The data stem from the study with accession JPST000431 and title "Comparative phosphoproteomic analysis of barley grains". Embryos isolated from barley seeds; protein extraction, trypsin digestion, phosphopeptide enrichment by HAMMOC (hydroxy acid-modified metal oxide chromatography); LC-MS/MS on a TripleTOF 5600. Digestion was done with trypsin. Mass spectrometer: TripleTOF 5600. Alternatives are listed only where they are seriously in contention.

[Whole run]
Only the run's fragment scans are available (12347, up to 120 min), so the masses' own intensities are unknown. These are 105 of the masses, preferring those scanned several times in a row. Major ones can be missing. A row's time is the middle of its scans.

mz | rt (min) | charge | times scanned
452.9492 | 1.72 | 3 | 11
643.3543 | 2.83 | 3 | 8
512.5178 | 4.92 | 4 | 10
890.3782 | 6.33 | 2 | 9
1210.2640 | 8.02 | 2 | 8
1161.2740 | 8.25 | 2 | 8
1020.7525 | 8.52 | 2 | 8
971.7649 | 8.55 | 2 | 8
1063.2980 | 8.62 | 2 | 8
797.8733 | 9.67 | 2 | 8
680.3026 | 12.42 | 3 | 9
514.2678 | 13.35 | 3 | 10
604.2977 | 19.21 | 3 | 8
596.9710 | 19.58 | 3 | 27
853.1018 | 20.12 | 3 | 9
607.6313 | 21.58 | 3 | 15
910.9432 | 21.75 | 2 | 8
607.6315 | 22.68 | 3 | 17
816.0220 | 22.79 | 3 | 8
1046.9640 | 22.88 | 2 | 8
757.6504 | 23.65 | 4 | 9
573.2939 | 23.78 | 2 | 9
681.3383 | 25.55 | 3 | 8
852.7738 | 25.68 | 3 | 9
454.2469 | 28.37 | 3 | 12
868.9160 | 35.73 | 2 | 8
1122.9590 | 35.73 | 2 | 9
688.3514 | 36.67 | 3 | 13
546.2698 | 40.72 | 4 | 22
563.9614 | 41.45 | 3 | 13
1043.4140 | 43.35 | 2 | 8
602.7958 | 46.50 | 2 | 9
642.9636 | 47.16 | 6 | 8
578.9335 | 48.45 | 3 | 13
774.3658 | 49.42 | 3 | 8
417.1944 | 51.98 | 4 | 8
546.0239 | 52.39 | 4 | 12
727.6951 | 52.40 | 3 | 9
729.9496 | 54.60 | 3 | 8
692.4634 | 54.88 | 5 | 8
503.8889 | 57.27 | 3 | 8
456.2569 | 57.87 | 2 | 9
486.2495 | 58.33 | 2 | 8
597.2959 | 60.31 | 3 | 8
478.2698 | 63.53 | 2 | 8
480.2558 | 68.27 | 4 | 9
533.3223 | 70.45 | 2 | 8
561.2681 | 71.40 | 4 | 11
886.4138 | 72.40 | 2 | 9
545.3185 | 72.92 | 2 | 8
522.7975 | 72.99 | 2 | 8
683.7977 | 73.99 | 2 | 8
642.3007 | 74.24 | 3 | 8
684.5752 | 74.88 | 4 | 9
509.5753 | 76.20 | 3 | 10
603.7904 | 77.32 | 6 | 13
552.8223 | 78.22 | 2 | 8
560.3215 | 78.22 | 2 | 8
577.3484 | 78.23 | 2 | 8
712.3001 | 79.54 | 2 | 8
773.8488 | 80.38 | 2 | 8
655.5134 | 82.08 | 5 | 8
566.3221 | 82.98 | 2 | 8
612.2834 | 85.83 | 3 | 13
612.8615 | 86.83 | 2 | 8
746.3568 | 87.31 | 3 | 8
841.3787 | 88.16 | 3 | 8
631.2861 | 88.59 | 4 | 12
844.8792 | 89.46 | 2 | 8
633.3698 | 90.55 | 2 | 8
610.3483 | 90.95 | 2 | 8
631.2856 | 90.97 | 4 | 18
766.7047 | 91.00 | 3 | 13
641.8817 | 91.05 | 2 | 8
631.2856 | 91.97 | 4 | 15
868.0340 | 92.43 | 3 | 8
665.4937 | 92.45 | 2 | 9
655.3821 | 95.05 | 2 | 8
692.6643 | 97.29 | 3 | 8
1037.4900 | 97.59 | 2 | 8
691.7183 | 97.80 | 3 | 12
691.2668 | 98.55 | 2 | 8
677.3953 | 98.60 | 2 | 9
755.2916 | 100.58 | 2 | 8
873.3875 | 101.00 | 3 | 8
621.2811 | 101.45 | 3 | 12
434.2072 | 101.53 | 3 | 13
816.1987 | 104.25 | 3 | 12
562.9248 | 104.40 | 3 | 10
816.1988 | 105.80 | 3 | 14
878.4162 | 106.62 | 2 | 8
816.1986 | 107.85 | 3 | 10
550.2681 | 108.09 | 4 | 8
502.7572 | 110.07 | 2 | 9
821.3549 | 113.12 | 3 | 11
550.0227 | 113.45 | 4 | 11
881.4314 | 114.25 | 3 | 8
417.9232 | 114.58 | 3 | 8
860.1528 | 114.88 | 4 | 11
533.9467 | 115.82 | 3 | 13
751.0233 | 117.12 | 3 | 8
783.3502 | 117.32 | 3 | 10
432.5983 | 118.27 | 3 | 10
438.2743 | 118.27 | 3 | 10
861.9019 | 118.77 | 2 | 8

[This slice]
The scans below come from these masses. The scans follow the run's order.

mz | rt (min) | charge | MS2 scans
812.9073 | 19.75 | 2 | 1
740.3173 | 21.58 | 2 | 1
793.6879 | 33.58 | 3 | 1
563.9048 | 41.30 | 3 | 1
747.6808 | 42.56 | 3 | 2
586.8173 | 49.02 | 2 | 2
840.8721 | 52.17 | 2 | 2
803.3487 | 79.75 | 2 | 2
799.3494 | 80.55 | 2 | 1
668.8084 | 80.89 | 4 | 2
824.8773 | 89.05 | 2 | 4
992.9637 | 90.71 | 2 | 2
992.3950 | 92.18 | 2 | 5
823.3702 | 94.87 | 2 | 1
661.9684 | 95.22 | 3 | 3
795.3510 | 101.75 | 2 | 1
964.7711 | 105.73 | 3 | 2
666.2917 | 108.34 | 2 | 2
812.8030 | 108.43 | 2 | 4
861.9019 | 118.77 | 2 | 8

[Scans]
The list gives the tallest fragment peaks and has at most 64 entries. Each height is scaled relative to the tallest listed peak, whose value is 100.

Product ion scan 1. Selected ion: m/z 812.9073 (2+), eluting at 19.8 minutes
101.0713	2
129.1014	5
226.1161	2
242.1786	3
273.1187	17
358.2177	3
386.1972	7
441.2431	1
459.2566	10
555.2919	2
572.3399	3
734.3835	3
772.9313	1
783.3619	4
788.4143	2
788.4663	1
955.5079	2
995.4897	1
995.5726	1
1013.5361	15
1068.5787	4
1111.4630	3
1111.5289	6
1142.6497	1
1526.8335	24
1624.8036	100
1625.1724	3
Fragment ions:
101.0713 → imm. Q
129.1014 → y1-H2O
273.1187 → b3
441.2431 → y5-H2O
459.2566 → y5
572.3399 → y6
955.5079 → b9-H3PO4
1013.5361 → y10-H3PO4
1068.5787 → b10-H3PO4
1111.5289 → y10
1624.8036 → parent
Sequence: SGQLKPQFS[+79.9663]LPAGSK
Assignment confidence: 90%

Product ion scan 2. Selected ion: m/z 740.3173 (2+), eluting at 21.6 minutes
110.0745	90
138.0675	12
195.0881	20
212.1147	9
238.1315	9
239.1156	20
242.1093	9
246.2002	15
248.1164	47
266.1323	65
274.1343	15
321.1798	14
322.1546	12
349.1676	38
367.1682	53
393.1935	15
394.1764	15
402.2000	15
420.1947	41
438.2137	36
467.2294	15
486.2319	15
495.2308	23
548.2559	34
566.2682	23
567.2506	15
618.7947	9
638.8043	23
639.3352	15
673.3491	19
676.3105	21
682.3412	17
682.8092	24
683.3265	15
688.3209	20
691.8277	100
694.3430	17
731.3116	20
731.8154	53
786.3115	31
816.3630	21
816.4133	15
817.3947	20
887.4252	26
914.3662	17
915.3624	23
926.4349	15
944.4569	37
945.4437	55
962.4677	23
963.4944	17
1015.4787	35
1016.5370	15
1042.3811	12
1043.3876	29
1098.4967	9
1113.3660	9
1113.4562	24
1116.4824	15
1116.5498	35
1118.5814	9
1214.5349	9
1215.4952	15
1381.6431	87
Fragment ions:
238.1315 → a3
248.1164 → b3-H2O
349.1676 → b4-H2O
367.1682 → b4
420.1947 → b5-H2O
438.2137 → b5
495.2308 → b6
548.2559 → b7-H2O
566.2682 → b7
638.8043 → b16-H3PO4^2
676.3105 → b9-H2O
731.3116 → parent-H2O^2
731.8154 → parent-NH3^2
786.3115 → y8
887.4252 → y11-H3PO4
914.3662 → y10
944.4569 → y12-H3PO4
1015.4787 → y13-H3PO4
1113.4562 → y13
1116.5498 → y14-H3PO4
1214.5349 → y14
Sequence: AGHTAGAGAGAGTRAS[+79.9663]S
Assignment confidence: 55%
Alternative assignments: AGHTAGAGAGAGT[+79.9663]RASS [25%]; AGHTAGAGAGAGTRASS[+79.9663] [10%]
Localization is not certain.

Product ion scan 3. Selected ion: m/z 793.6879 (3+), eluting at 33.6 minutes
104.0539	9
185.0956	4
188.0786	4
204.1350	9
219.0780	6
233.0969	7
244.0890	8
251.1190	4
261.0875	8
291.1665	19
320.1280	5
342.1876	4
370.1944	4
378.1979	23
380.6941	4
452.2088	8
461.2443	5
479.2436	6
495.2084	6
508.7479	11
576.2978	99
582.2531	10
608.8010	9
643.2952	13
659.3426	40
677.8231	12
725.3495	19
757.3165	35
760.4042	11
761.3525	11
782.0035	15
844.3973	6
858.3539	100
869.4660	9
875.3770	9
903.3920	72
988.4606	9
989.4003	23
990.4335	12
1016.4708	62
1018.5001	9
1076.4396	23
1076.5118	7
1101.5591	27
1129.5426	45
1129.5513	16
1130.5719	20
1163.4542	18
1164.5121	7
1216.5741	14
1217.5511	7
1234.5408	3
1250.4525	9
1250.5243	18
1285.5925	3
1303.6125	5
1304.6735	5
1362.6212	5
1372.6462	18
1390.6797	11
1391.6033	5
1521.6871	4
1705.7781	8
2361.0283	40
Fragment ions:
104.0539 → imm. M
204.1350 → y2
219.0780 → int SM
233.0969 → a2
261.0875 → b2
291.1665 → y3
320.1280 → int SMT
378.1979 → y4
380.6941 → y8-H3PO4^2
461.2443 → y5-H2O
479.2436 → y5
495.2084 → y9^2
508.7479 → b8^2
576.2978 → y6
608.8010 → b10^2
659.3426 → y7-H3PO4
757.3165 → y7
761.3525 → b13^2
858.3539 → y8
903.3920 → b7
989.4003 → y9
1016.4708 → b8
1076.4396 → y10
1101.5591 → a9
1129.5513 → b9
1163.4542 → y11
1216.5741 → b10
1285.5925 → b11-H2O
1303.6125 → b11
1372.6462 → b12-H2O
1521.6871 → b13
1705.7781 → b15-H3PO4
Sequence: MEEERVELLSSSMTT[+79.9663]PTSSGK
Assignment confidence: 98%

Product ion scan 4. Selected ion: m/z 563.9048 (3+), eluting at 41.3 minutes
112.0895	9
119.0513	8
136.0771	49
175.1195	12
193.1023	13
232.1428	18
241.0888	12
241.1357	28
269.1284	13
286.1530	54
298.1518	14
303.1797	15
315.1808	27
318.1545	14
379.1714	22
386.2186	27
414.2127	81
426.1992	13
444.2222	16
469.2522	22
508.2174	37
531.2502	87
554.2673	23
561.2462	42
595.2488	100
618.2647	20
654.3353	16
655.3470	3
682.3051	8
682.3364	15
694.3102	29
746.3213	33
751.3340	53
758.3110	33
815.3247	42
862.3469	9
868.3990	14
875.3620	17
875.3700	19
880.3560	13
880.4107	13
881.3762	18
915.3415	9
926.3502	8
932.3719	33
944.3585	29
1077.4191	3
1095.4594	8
Fragment ions:
136.0771 → imm. Y
175.1195 → y1
232.1428 → y2
269.1284 → b2-NH3
286.1530 → b2
379.1714 → y3
386.2186 → a3
414.2127 → b3
444.2222 → y4-CH4SO
508.2174 → y4
531.2502 → y5-CH4SO
554.2673 → b5-CH4SO
561.2462 → b4
595.2488 → y5
618.2647 → b5
694.3102 → y6-CH4SO
746.3213 → b6
751.3340 → y7-CH4SO
758.3110 → y6
815.3247 → y7
875.3700 → b7
926.3502 → y8-H2O
932.3719 → b8
1095.4594 → b9
Sequence: REQM[+15.9949]GQEGYSEM[+15.9949]GR
Assignment confidence: 99%

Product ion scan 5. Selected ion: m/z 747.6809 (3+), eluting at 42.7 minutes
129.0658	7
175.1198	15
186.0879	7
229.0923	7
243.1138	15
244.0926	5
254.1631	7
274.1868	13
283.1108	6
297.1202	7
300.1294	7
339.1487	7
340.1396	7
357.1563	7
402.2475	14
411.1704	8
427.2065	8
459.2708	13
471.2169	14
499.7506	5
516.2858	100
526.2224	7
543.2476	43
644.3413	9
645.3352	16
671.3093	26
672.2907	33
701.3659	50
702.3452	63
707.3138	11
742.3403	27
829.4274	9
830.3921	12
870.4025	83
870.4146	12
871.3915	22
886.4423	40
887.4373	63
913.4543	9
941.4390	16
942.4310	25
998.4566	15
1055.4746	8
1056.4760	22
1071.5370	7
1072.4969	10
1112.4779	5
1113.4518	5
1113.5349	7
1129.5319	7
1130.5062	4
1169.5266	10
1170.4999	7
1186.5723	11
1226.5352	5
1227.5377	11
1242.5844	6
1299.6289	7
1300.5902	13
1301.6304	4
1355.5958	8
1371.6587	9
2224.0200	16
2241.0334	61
Fragment ions:
129.0658 → int AG
175.1198 → y1
186.0879 → int GQ
229.0923 → int GGGG
244.0926 → int DQ
254.1631 → b2
274.1868 → y2
300.1294 → int GQGG
402.2475 → y4
459.2708 → y5
471.2169 → b9^2
516.2858 → y6
526.2224 → b5-NH3
543.2476 → b5
644.3413 → y7
671.3093 → b6
701.3659 → y8
742.3403 → b7
829.4274 → y9
870.4025 → b8
886.4423 → y10
941.4390 → b9
942.4310 → y22-NH3^2
998.4566 → b10
1055.4746 → b11
1072.4969 → y12
1129.5319 → y13
1169.5266 → b13
1186.5723 → y14
1226.5352 → b14
1300.5902 → y16
1355.5958 → b15
1371.6587 → y17
2241.0334 → parent
Sequence: RPSSDQAQAGGGGGQ[+0.9840]GQGQGGGAVR
Assignment confidence: 90%

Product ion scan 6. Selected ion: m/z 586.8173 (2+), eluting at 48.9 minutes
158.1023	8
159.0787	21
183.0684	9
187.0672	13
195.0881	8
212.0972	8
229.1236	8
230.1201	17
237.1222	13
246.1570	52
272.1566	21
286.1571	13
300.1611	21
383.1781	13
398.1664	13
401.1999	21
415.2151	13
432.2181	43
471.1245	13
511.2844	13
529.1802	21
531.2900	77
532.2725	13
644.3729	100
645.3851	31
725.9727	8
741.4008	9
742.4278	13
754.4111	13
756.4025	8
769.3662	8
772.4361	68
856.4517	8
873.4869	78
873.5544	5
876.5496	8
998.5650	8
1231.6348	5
Fragment ions:
159.0787 → a2
246.1570 → y2
272.1566 → a3
300.1611 → b3
401.1999 → b4
432.2181 → y4
531.2900 → y5
644.3729 → y6
741.4008 → b7
754.4111 → y7-H2O
772.4361 → y7
856.4517 → y8-NH3
873.4869 → y8
Sequence: DAITQIVGEAR
Assignment confidence: 99%

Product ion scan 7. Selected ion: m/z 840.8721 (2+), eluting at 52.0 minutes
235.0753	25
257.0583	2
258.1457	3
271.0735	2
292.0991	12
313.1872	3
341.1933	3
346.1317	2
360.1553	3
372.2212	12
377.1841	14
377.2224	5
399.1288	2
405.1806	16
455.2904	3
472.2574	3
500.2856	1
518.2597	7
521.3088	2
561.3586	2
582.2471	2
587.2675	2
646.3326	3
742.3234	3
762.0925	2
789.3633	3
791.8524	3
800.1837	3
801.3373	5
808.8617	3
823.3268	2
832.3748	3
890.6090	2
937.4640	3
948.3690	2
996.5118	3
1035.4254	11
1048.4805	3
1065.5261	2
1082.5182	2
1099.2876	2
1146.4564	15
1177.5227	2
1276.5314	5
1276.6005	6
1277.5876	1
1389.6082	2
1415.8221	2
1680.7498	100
Fragment ions:
235.0753 → b2
258.1457 → y2-NH3
292.0991 → b3
372.2212 → y3
377.1841 → a4
405.1806 → b4
518.2597 → b5
582.2471 → y9^2
646.3326 → b6
832.3748 → parent-NH3^2
1035.4254 → y8
1146.4564 → y9-NH3
1680.7498 → parent
Sequence: M[+15.9949]SGLLQSFTM[+15.9949]T[+79.9663]PQK
Assignment confidence: 60%
Alternative assignments: M[+15.9949]SGLLQSFT[+79.9663]M[+15.9949]TPQK [20%]; M[+15.9949]SGLLQS[+79.9663]FTM[+15.9949]TPQK [5%]
Localization is not certain.

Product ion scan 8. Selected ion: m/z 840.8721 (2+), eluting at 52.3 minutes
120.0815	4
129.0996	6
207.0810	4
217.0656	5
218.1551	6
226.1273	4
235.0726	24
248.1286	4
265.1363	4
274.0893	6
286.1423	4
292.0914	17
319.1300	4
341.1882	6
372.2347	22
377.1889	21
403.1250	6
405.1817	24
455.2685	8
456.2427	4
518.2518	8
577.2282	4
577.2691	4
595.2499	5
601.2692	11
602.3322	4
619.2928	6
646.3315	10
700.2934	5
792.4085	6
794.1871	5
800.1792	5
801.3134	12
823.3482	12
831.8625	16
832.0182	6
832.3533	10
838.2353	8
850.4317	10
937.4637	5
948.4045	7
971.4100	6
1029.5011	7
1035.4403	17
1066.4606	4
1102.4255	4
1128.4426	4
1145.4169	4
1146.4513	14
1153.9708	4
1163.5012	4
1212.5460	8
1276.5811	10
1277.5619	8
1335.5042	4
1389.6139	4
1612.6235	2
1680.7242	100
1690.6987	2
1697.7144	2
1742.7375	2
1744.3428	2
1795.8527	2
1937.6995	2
Fragment ions:
120.0815 → imm. F
207.0810 → a2
217.0656 → b2-H2O
235.0726 → b2
274.0893 → b3-H2O
292.0914 → b3
341.1882 → b4-CH4SO
372.2347 → y3
377.1889 → a4
405.1817 → b4
455.2685 → y4-H3PO4
646.3315 → b6
700.2934 → y5
801.3134 → y6
831.8625 → parent-H2O^2
832.3533 → parent-NH3^2
850.4317 → y7-H3PO4
937.4637 → y8-H3PO4
948.4045 → y7
1035.4403 → y8
1146.4513 → y9-NH3
1163.5012 → y9
1276.5811 → y10
Sequence: M[+15.9949]SGLLQSFTM[+15.9949]T[+79.9663]PQK
Assignment confidence: 98%

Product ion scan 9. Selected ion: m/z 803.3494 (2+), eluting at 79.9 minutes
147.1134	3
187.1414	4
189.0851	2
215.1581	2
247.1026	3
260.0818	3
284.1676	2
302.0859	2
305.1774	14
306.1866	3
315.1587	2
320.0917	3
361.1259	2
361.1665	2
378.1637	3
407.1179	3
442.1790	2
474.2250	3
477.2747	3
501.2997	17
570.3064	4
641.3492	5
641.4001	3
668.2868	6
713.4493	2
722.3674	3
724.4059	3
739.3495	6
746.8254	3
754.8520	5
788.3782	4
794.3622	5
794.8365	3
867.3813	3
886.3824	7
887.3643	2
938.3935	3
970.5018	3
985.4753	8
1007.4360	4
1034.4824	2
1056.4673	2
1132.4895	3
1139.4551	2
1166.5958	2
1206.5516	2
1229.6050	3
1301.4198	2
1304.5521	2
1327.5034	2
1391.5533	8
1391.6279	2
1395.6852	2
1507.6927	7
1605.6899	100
Fragment ions:
147.1134 → y1
187.1414 → a2
284.1676 → b3-H2O
305.1774 → y3
320.0917 → int GDM[+15.9949]
361.1665 → y7-H2O^2
474.2250 → b5
501.2997 → y5
641.3492 → y7-H3PO4
739.3495 → y7
746.8254 → y14^2
794.3622 → parent-H2O^2
794.8365 → parent-NH3^2
867.3813 → b8
886.3824 → y8
938.3935 → b9
1007.4360 → b10-H3PO4
1034.4824 → y10-H3PO4
1132.4895 → y10
1206.5516 → y12-H3PO4
1304.5521 → y12
1391.5533 → y13
Sequence: ITSGDM[+15.9949]VM[+15.9949]AS[+79.9663]PVSAK
Assignment confidence: 99%

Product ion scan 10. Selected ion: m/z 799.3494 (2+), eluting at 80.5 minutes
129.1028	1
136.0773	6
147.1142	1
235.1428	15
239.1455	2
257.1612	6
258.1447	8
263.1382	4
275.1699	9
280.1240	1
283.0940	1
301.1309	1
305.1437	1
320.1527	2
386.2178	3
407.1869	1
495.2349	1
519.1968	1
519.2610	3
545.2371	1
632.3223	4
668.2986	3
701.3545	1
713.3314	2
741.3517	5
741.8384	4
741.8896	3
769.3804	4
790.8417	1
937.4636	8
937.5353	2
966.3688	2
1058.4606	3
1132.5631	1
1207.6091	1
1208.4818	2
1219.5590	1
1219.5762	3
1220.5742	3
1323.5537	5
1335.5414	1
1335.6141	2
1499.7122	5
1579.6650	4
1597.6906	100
Fragment ions:
129.1028 → y1-H2O
136.0773 → imm. Y
147.1142 → y1
235.1428 → a2
257.1612 → y2-H2O
258.1447 → y2-NH3
263.1382 → b2
275.1699 → y2
407.1869 → b4
632.3223 → y5
769.3804 → y6
790.8417 → parent-NH3^2
937.4636 → y8
966.3688 → b9
1208.4818 → b11
1335.5414 → y12
1597.6906 → parent
Sequence: YVGSSS[+79.9663]PAHLEDQK
Assignment confidence: 70%
Alternative assignments: YVGSS[+79.9663]SPAHLEDQK [25%]
Localization is not certain.

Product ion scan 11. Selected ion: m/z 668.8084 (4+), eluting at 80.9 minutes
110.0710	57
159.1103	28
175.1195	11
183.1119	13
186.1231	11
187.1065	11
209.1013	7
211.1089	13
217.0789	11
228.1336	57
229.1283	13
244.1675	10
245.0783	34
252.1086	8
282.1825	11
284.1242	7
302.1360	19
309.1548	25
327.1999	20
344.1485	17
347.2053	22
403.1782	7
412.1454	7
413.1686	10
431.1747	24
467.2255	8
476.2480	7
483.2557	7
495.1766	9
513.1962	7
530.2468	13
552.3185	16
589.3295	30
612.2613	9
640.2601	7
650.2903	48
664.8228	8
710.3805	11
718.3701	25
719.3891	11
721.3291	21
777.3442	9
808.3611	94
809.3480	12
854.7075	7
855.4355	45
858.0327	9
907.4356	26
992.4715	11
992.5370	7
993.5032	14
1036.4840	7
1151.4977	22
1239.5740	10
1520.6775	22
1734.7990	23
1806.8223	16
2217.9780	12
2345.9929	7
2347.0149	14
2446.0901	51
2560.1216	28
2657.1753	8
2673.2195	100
Fragment ions:
110.0710 → imm. H
175.1195 → y1
211.1089 → b2-NH3
228.1336 → b2
229.1283 → y2-NH3
284.1242 → int ETA-H2O
302.1360 → int ETA
327.1999 → b3
347.2053 → y3
476.2480 → y4
589.3295 → y5
718.3701 → y6
808.3611 → y14-H2O^2
855.4355 → y7
992.4715 → y8
1239.5740 → b11
1520.6775 → b14
1734.7990 → y15
2345.9929 → y20
2347.0149 → y20+i
Sequence: INVEC[+57.0215]NHATLSGHSC[+57.0215]HHELETAR
Assignment confidence: 99%

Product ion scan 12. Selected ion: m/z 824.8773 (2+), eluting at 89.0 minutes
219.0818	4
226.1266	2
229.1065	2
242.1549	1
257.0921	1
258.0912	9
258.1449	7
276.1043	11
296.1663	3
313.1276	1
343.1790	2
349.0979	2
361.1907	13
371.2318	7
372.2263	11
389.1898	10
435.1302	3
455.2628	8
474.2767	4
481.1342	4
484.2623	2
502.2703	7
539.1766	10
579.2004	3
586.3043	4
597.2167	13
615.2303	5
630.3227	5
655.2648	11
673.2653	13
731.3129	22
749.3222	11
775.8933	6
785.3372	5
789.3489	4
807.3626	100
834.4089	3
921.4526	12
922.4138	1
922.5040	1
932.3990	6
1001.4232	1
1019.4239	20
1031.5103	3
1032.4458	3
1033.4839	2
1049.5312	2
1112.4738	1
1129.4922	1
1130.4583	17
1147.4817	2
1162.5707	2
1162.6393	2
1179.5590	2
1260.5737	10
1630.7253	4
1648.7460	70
Fragment ions:
219.0818 → b2
258.0912 → b3-H2O
258.1449 → y2-NH3
276.1043 → b3
361.1907 → a4
371.2318 → int SGLL
372.2263 → y3
389.1898 → b4
455.2628 → y4-H3PO4
474.2767 → a5
484.2623 → b5-H2O
502.2703 → b5
586.3043 → y5-H3PO4
630.3227 → b6
775.8933 → parent-H3PO4^2
785.3372 → y6
834.4089 → y7-H3PO4
921.4526 → y8-H3PO4
932.3990 → y7
1001.4232 → y8-H2O
1019.4239 → y8
1129.4922 → y9-H2O
1130.4583 → y9-NH3
1147.4817 → y9
1162.5707 → y10-H3PO4
1179.5590 → b11-H3PO4
1260.5737 → y10
1648.7460 → parent
Sequence: MSGLLQSFTMT[+79.9663]PQK
Assignment confidence: 98%

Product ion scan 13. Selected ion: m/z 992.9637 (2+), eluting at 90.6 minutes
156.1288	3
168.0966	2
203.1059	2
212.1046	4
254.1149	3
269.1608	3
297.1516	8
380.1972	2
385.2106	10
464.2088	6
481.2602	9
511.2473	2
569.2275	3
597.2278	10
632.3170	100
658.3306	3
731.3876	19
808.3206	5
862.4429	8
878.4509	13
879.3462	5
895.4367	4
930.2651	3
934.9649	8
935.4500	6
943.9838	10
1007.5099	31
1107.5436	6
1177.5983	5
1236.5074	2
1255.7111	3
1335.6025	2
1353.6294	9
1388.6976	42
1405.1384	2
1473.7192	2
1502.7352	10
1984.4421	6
Fragment ions:
203.1059 → b2
212.1046 → int NP
385.2106 → b4-H3PO4
511.2473 → int PNAVE
597.2278 → b5
632.3170 → y5
731.3876 → y6
808.3206 → b7
878.4509 → y7
879.3462 → b8
943.9838 → parent-H3PO4^2
1007.5099 → y8
1177.5983 → y10
1236.5074 → b11-H2O
1335.6025 → b12-H2O
1353.6294 → b12
1388.6976 → y12
1502.7352 → y13
Sequence: TTS[+79.9663]LNPNAVEFVPSC[+57.0215]LR
Assignment confidence: 80%
Alternative assignments: T[+79.9663]TSLNPNAVEFVPSC[+57.0215]LR [10%]; TT[+79.9663]SLNPNAVEFVPSC[+57.0215]LR [10%]
Localization is not certain.

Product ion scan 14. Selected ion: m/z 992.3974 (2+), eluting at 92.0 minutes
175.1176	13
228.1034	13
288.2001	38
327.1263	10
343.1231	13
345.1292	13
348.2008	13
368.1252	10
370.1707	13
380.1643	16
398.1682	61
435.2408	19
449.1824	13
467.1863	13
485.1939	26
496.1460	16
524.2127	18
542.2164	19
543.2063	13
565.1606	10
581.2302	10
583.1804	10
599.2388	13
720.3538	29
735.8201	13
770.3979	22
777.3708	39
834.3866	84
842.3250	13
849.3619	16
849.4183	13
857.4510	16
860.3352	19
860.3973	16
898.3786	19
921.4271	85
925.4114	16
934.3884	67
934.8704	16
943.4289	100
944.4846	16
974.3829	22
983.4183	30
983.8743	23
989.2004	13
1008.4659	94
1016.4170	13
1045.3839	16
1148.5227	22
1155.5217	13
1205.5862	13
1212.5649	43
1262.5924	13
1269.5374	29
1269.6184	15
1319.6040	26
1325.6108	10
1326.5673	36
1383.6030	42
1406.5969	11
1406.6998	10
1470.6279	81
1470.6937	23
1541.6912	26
Fragment ions:
175.1176 → y1
288.2001 → y2
435.2408 → y3
496.1460 → b5-H2O
583.1804 → b6-H2O
720.3538 → y6
735.8201 → y16^2
777.3708 → y7
834.3866 → y8
849.3619 → y19-H3PO4^2
921.4271 → y9
983.8743 → parent-NH3^2
1008.4659 → y10
1155.5217 → y11
1212.5649 → y12
1262.5924 → y14-CH4SO
1319.6040 → y15-CH4SO
1326.5673 → y14
1383.6030 → y15
1470.6279 → y16
1541.6912 → y17
Sequence: TSS[+79.9663]SASGGGGFSSGGGNNM[+15.9949]LR
Assignment confidence: 40%
Alternative assignments: TS[+79.9663]SSASGGGGFSSGGGNNM[+15.9949]LR [30%]; TSSS[+79.9663]ASGGGGFSSGGGNNM[+15.9949]LR [20%]; T[+79.9663]SSSASGGGGFSSGGGNNM[+15.9949]LR [10%]
Localization is not certain.

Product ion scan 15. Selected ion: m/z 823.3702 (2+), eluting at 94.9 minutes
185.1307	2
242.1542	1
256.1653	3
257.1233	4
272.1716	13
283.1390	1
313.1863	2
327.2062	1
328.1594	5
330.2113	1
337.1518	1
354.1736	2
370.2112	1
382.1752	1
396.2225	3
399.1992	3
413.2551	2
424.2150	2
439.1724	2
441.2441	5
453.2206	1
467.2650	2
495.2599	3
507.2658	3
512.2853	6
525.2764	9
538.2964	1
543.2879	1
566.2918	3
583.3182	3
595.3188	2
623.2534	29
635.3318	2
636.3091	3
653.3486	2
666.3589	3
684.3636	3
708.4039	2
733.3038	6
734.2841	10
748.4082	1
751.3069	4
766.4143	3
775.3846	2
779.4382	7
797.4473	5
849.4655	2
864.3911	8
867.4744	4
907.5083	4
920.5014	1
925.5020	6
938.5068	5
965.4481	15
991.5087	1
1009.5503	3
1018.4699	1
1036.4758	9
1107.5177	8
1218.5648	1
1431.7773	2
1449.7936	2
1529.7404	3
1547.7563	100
Fragment ions:
272.1716 → y2
313.1863 → b3
396.2225 → b4-H3PO4
439.1724 → y3
766.4143 → b8-H3PO4
864.3911 → b8
Sequence: NVVT[+79.9663]VAEAQKSS[+79.9663]PR
Assignment confidence: 80%
Alternative assignments: NVVTVAEAQKS[+79.9663]S[+79.9663]PR [5%]; another sequence or form [15%]
Localization is not certain.

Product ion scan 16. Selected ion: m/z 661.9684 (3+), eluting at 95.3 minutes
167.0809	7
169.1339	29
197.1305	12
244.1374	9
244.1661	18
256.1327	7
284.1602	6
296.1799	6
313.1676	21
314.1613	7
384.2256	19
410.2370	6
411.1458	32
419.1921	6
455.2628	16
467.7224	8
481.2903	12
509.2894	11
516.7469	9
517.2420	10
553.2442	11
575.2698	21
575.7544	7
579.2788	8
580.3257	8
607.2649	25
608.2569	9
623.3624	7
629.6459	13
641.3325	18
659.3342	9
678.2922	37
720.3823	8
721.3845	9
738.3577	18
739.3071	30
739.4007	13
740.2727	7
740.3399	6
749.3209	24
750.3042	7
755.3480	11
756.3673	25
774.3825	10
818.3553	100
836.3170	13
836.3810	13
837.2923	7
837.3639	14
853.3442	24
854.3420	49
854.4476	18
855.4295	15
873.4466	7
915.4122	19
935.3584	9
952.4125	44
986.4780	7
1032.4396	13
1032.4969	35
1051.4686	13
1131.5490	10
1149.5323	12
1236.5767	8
Fragment ions:
244.1374 → b2
244.1661 → y2
284.1602 → int SPV
313.1676 → b3-H3PO4
384.2256 → y4-H3PO4
410.2370 → int PVVN
411.1458 → b3
455.2628 → y5-H3PO4
509.2894 → b5-H3PO4
516.7469 → b10^2
517.2420 → y10-H2O^2
553.2442 → y5
580.3257 → b6-H3PO4
607.2649 → b5
641.3325 → y7-H3PO4
678.2922 → b6
739.3071 → y7
749.3209 → b7
818.3553 → b8-H2O
836.3170 → y8-NH3
836.3810 → b8
853.3442 → y8
854.4476 → y9-H3PO4
915.4122 → b9-H2O
952.4125 → y9
1032.4969 → b10
1051.4686 → y10
1131.5490 → b11
Sequence: SRS[+79.9663]PVAASPVVNGEAAS[+79.9663]PK
Assignment confidence: 90%
Alternative assignments: S[+79.9663]RSPVAASPVVNGEAAS[+79.9663]PK [5%]
Localization is not certain.

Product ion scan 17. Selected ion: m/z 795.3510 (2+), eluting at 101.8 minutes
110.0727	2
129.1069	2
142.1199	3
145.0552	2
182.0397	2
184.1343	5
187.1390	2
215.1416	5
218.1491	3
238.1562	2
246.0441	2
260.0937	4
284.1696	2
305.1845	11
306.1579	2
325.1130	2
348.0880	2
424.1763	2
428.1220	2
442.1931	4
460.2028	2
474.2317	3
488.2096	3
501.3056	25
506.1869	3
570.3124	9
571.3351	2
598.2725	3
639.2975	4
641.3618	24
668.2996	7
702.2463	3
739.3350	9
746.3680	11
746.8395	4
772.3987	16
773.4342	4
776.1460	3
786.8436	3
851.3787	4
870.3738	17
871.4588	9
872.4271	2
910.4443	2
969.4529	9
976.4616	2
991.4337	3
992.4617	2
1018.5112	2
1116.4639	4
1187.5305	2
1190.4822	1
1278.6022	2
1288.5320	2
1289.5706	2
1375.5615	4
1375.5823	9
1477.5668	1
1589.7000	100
Against scan 9, this peptide measures about 16.00 Da lighter. Shared peaks include scan 9's y3, y5 and y7. Moved by the same mass: that scan's b8 to 851.3787, y8 to 870.3738, y12 to 1288.5320, y13 to 1375.5615.
Fragment ions:
215.1416 → b2
218.1491 → y2
305.1845 → y3
501.3056 → y5
639.2975 → y13-H3PO4^2
641.3618 → y7-H3PO4
668.2996 → y6
739.3350 → y7
746.3680 → parent-H3PO4^2
772.3987 → y8-H3PO4
786.8436 → parent-NH3^2
851.3787 → b8
870.3738 → y8
871.4588 → y9-H3PO4
969.4529 → y9
991.4337 → b10-H3PO4
1018.5112 → y10-H3PO4
1116.4639 → y10
1187.5305 → b12-H3PO4
1288.5320 → y12
1375.5615 → y13
1589.7000 → parent
Sequence: ITSGDM[+15.9949]VMAS[+79.9663]PVSAK
Assignment confidence: 99%

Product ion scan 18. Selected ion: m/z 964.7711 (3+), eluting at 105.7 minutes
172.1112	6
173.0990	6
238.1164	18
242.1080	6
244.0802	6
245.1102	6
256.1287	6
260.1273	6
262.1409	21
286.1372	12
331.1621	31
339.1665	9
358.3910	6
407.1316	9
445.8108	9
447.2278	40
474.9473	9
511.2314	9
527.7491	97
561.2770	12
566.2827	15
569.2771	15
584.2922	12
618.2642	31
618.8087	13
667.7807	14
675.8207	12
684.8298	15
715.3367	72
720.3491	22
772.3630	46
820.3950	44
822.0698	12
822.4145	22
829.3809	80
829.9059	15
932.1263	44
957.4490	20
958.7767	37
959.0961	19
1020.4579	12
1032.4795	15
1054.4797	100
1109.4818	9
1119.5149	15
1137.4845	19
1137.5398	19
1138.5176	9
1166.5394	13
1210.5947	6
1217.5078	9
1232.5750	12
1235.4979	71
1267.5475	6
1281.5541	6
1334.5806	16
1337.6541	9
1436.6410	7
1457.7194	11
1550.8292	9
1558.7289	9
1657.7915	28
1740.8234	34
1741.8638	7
Fragment ions:
238.1164 → int GTP-H2O
245.1102 → y2-NH3
256.1287 → int GTP
262.1409 → y2
331.1621 → b4
407.1316 → int T[+79.9663]PGA
447.2278 → y4
527.7491 → y12^2
566.2827 → b7-H2O
569.2771 → y13-H3PO4^2
584.2922 → b7
618.2642 → y13^2
618.8087 → y14-H3PO4^2
667.7807 → y14^2
715.3367 → y7
772.3630 → y8
822.4145 → b10-H2O
829.3809 → y9
932.1263 → parent-H3PO4^3
957.4490 → y11
958.7767 → parent-H2O^3
959.0961 → parent-NH3^3
1054.4797 → y12
1137.5398 → y13-H3PO4
1166.5394 → b14-H2O
1217.5078 → y13-H2O
1232.5750 → y28-H3PO4^2
1235.4979 → y13
1281.5541 → y28^2
1334.5806 → y14
1337.6541 → y15-H3PO4
1558.7289 → b18
1657.7915 → b19
1740.8234 → b20-H3PO4
Sequence: ATGTPGVGAQDGATTTATVT[+79.9663]PGAGGPGNGQDK
Assignment confidence: 90%

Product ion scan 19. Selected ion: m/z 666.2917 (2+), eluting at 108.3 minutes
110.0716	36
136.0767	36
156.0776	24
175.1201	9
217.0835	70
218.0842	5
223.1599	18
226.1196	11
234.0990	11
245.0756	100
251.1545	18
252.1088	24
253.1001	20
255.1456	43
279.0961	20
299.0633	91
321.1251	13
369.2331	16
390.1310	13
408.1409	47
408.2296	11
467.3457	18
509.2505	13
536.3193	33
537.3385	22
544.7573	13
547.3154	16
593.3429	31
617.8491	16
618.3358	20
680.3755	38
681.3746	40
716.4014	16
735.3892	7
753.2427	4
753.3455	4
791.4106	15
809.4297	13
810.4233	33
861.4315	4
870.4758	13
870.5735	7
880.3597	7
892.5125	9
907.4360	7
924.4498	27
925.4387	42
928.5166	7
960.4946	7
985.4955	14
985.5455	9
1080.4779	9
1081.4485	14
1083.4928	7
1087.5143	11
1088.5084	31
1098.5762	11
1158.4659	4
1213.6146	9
Fragment ions:
110.0716 → imm. H
136.0767 → imm. Y
156.0776 → y1
217.0835 → a2
218.0842 → a2+i
226.1196 → int GPA
245.0756 → b2
255.1456 → y2
279.0961 → int YD
390.1310 → b3-H2O
408.1409 → b3
536.3193 → y5
593.3429 → y6
680.3755 → y7
791.4106 → y8-H2O
809.4297 → y8
924.4498 → y9
1087.5143 → y10
Sequence: DEYDESGPAIVH
Assignment confidence: 99%

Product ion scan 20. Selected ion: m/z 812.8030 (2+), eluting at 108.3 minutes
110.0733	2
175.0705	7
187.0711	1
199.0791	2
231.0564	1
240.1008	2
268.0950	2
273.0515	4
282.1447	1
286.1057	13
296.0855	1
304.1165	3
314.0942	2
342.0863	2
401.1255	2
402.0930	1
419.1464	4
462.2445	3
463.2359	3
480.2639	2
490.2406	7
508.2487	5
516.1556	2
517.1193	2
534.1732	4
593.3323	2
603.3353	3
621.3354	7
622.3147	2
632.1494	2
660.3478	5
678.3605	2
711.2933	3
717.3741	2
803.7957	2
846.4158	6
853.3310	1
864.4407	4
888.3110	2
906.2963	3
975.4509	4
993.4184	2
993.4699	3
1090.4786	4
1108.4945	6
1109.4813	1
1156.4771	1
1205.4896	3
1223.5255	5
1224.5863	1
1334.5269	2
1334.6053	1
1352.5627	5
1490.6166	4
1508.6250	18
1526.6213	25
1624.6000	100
Fragment ions:
110.0733 → imm. H
175.0705 → y2-H3PO4
187.0711 → b2
273.0515 → y2
282.1447 → b3-H2O
304.1165 → y3-H3PO4
402.0930 → y3
419.1464 → y4-H3PO4
490.2406 → b5-H2O
508.2487 → b5
517.1193 → y4
534.1732 → y5-H3PO4
603.3353 → b6-H2O
621.3354 → b6
632.1494 → y5
660.3478 → b7-H2O
678.3605 → b7
711.2933 → b14-H3PO4^2
717.3741 → b8-H2O
803.7957 → parent-H2O^2
846.4158 → b9-H2O
906.2963 → y9-H3PO4
975.4509 → b10-H2O
993.4699 → b10
1090.4786 → b11-H2O
1108.4945 → b11
1223.5255 → b12
1352.5627 → b13
1624.6000 → parent
Sequence: EGLAHLGGEEDDES[+79.9663]S
Assignment confidence: 85%
Alternative assignments: EGLAHLGGEEDDESS[+79.9663] [10%]
Localization is not certain.

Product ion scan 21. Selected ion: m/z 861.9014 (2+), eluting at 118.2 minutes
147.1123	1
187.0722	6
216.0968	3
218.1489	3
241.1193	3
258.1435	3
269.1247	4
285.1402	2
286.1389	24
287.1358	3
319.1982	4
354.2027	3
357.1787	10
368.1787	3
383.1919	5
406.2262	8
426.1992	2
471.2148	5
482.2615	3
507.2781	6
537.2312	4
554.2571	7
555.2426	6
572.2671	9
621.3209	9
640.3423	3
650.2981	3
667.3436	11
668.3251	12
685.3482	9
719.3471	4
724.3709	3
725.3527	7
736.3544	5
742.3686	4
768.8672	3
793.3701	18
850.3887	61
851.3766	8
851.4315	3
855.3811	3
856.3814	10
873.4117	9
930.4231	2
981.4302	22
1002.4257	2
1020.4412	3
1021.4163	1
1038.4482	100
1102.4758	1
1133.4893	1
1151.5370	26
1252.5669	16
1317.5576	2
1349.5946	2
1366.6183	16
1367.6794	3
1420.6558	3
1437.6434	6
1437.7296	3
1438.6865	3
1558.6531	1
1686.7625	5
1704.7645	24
Fragment ions:
147.1123 → y1
187.0722 → b2
216.0968 → int NT
218.1489 → y2
258.1435 → a3
269.1247 → int ANT-H2O
286.1389 → b3
287.1358 → int ANT
319.1982 → y3
357.1787 → b4
406.2262 → y4
471.2148 → b5
507.2781 → y5
554.2571 → b6-H2O
555.2426 → b6-NH3
572.2671 → b6
621.3209 → y6
667.3436 → b7-H2O
668.3251 → b7-NH3
685.3482 → b7
719.3471 → y15^2
724.3709 → b8-H2O
725.3527 → b8-NH3
736.3544 → y7
742.3686 → b8
768.8672 → y16^2
793.3701 → y8
850.3887 → y9
856.3814 → b9-NH3
873.4117 → b9
930.4231 → b10
981.4302 → y10
1020.4412 → y11-H2O
1021.4163 → y11-NH3
1038.4482 → y11
1102.4758 → b12
1151.5370 → y12
1252.5669 → y13
1317.5576 → b14
1349.5946 → y14-NH3
1366.6183 → y14
1420.6558 → y15-NH3
1437.6434 → y15
1558.6531 → b17-H2O
Sequence: DAVANTLGMGGDNTSTAK
Assignment confidence: 90%
Alternative assignments: DAVANTLGMGGDNTSATK [5%]
Different peptides fit this precursor.

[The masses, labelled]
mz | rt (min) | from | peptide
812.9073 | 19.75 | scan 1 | SGQLKPQFS[+79.9663]LPAGSK
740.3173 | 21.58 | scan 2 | AGHTAGAGAGAGTRAS[+79.9663]S (site uncertain)
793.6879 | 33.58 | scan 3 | MEEERVELLSSSMTT[+79.9663]PTSSGK
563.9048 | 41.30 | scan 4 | REQM[+15.9949]GQEGYSEM[+15.9949]GR
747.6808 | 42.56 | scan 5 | RPSSDQAQAGGGGGQ[+0.9840]GQGQGGGAVR
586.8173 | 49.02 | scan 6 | DAITQIVGEAR
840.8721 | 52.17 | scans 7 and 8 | M[+15.9949]SGLLQSFTM[+15.9949]T[+79.9663]PQK
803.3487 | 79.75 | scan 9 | ITSGDM[+15.9949]VM[+15.9949]AS[+79.9663]PVSAK
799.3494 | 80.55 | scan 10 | YVGSSS[+79.9663]PAHLEDQK (site uncertain)
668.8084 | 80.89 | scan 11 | INVEC[+57.0215]NHATLSGHSC[+57.0215]HHELETAR
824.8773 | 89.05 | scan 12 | MSGLLQSFTMT[+79.9663]PQK
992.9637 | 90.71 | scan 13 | TTS[+79.9663]LNPNAVEFVPSC[+57.0215]LR (site uncertain)
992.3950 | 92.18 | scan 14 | TSS[+79.9663]SASGGGGFSSGGGNNM[+15.9949]LR (site uncertain)
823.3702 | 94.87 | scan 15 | NVVT[+79.9663]VAEAQKSS[+79.9663]PR (site uncertain)
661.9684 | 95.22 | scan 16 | SRS[+79.9663]PVAASPVVNGEAAS[+79.9663]PK (site uncertain)
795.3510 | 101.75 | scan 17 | ITSGDM[+15.9949]VMAS[+79.9663]PVSAK
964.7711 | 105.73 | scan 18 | ATGTPGVGAQDGATTTATVT[+79.9663]PGAGGPGNGQDK
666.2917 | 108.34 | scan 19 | DEYDESGPAIVH
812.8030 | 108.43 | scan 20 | EGLAHLGGEEDDES[+79.9663]S (site uncertain)
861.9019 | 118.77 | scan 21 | DAVANTLGMGGDNTSTAK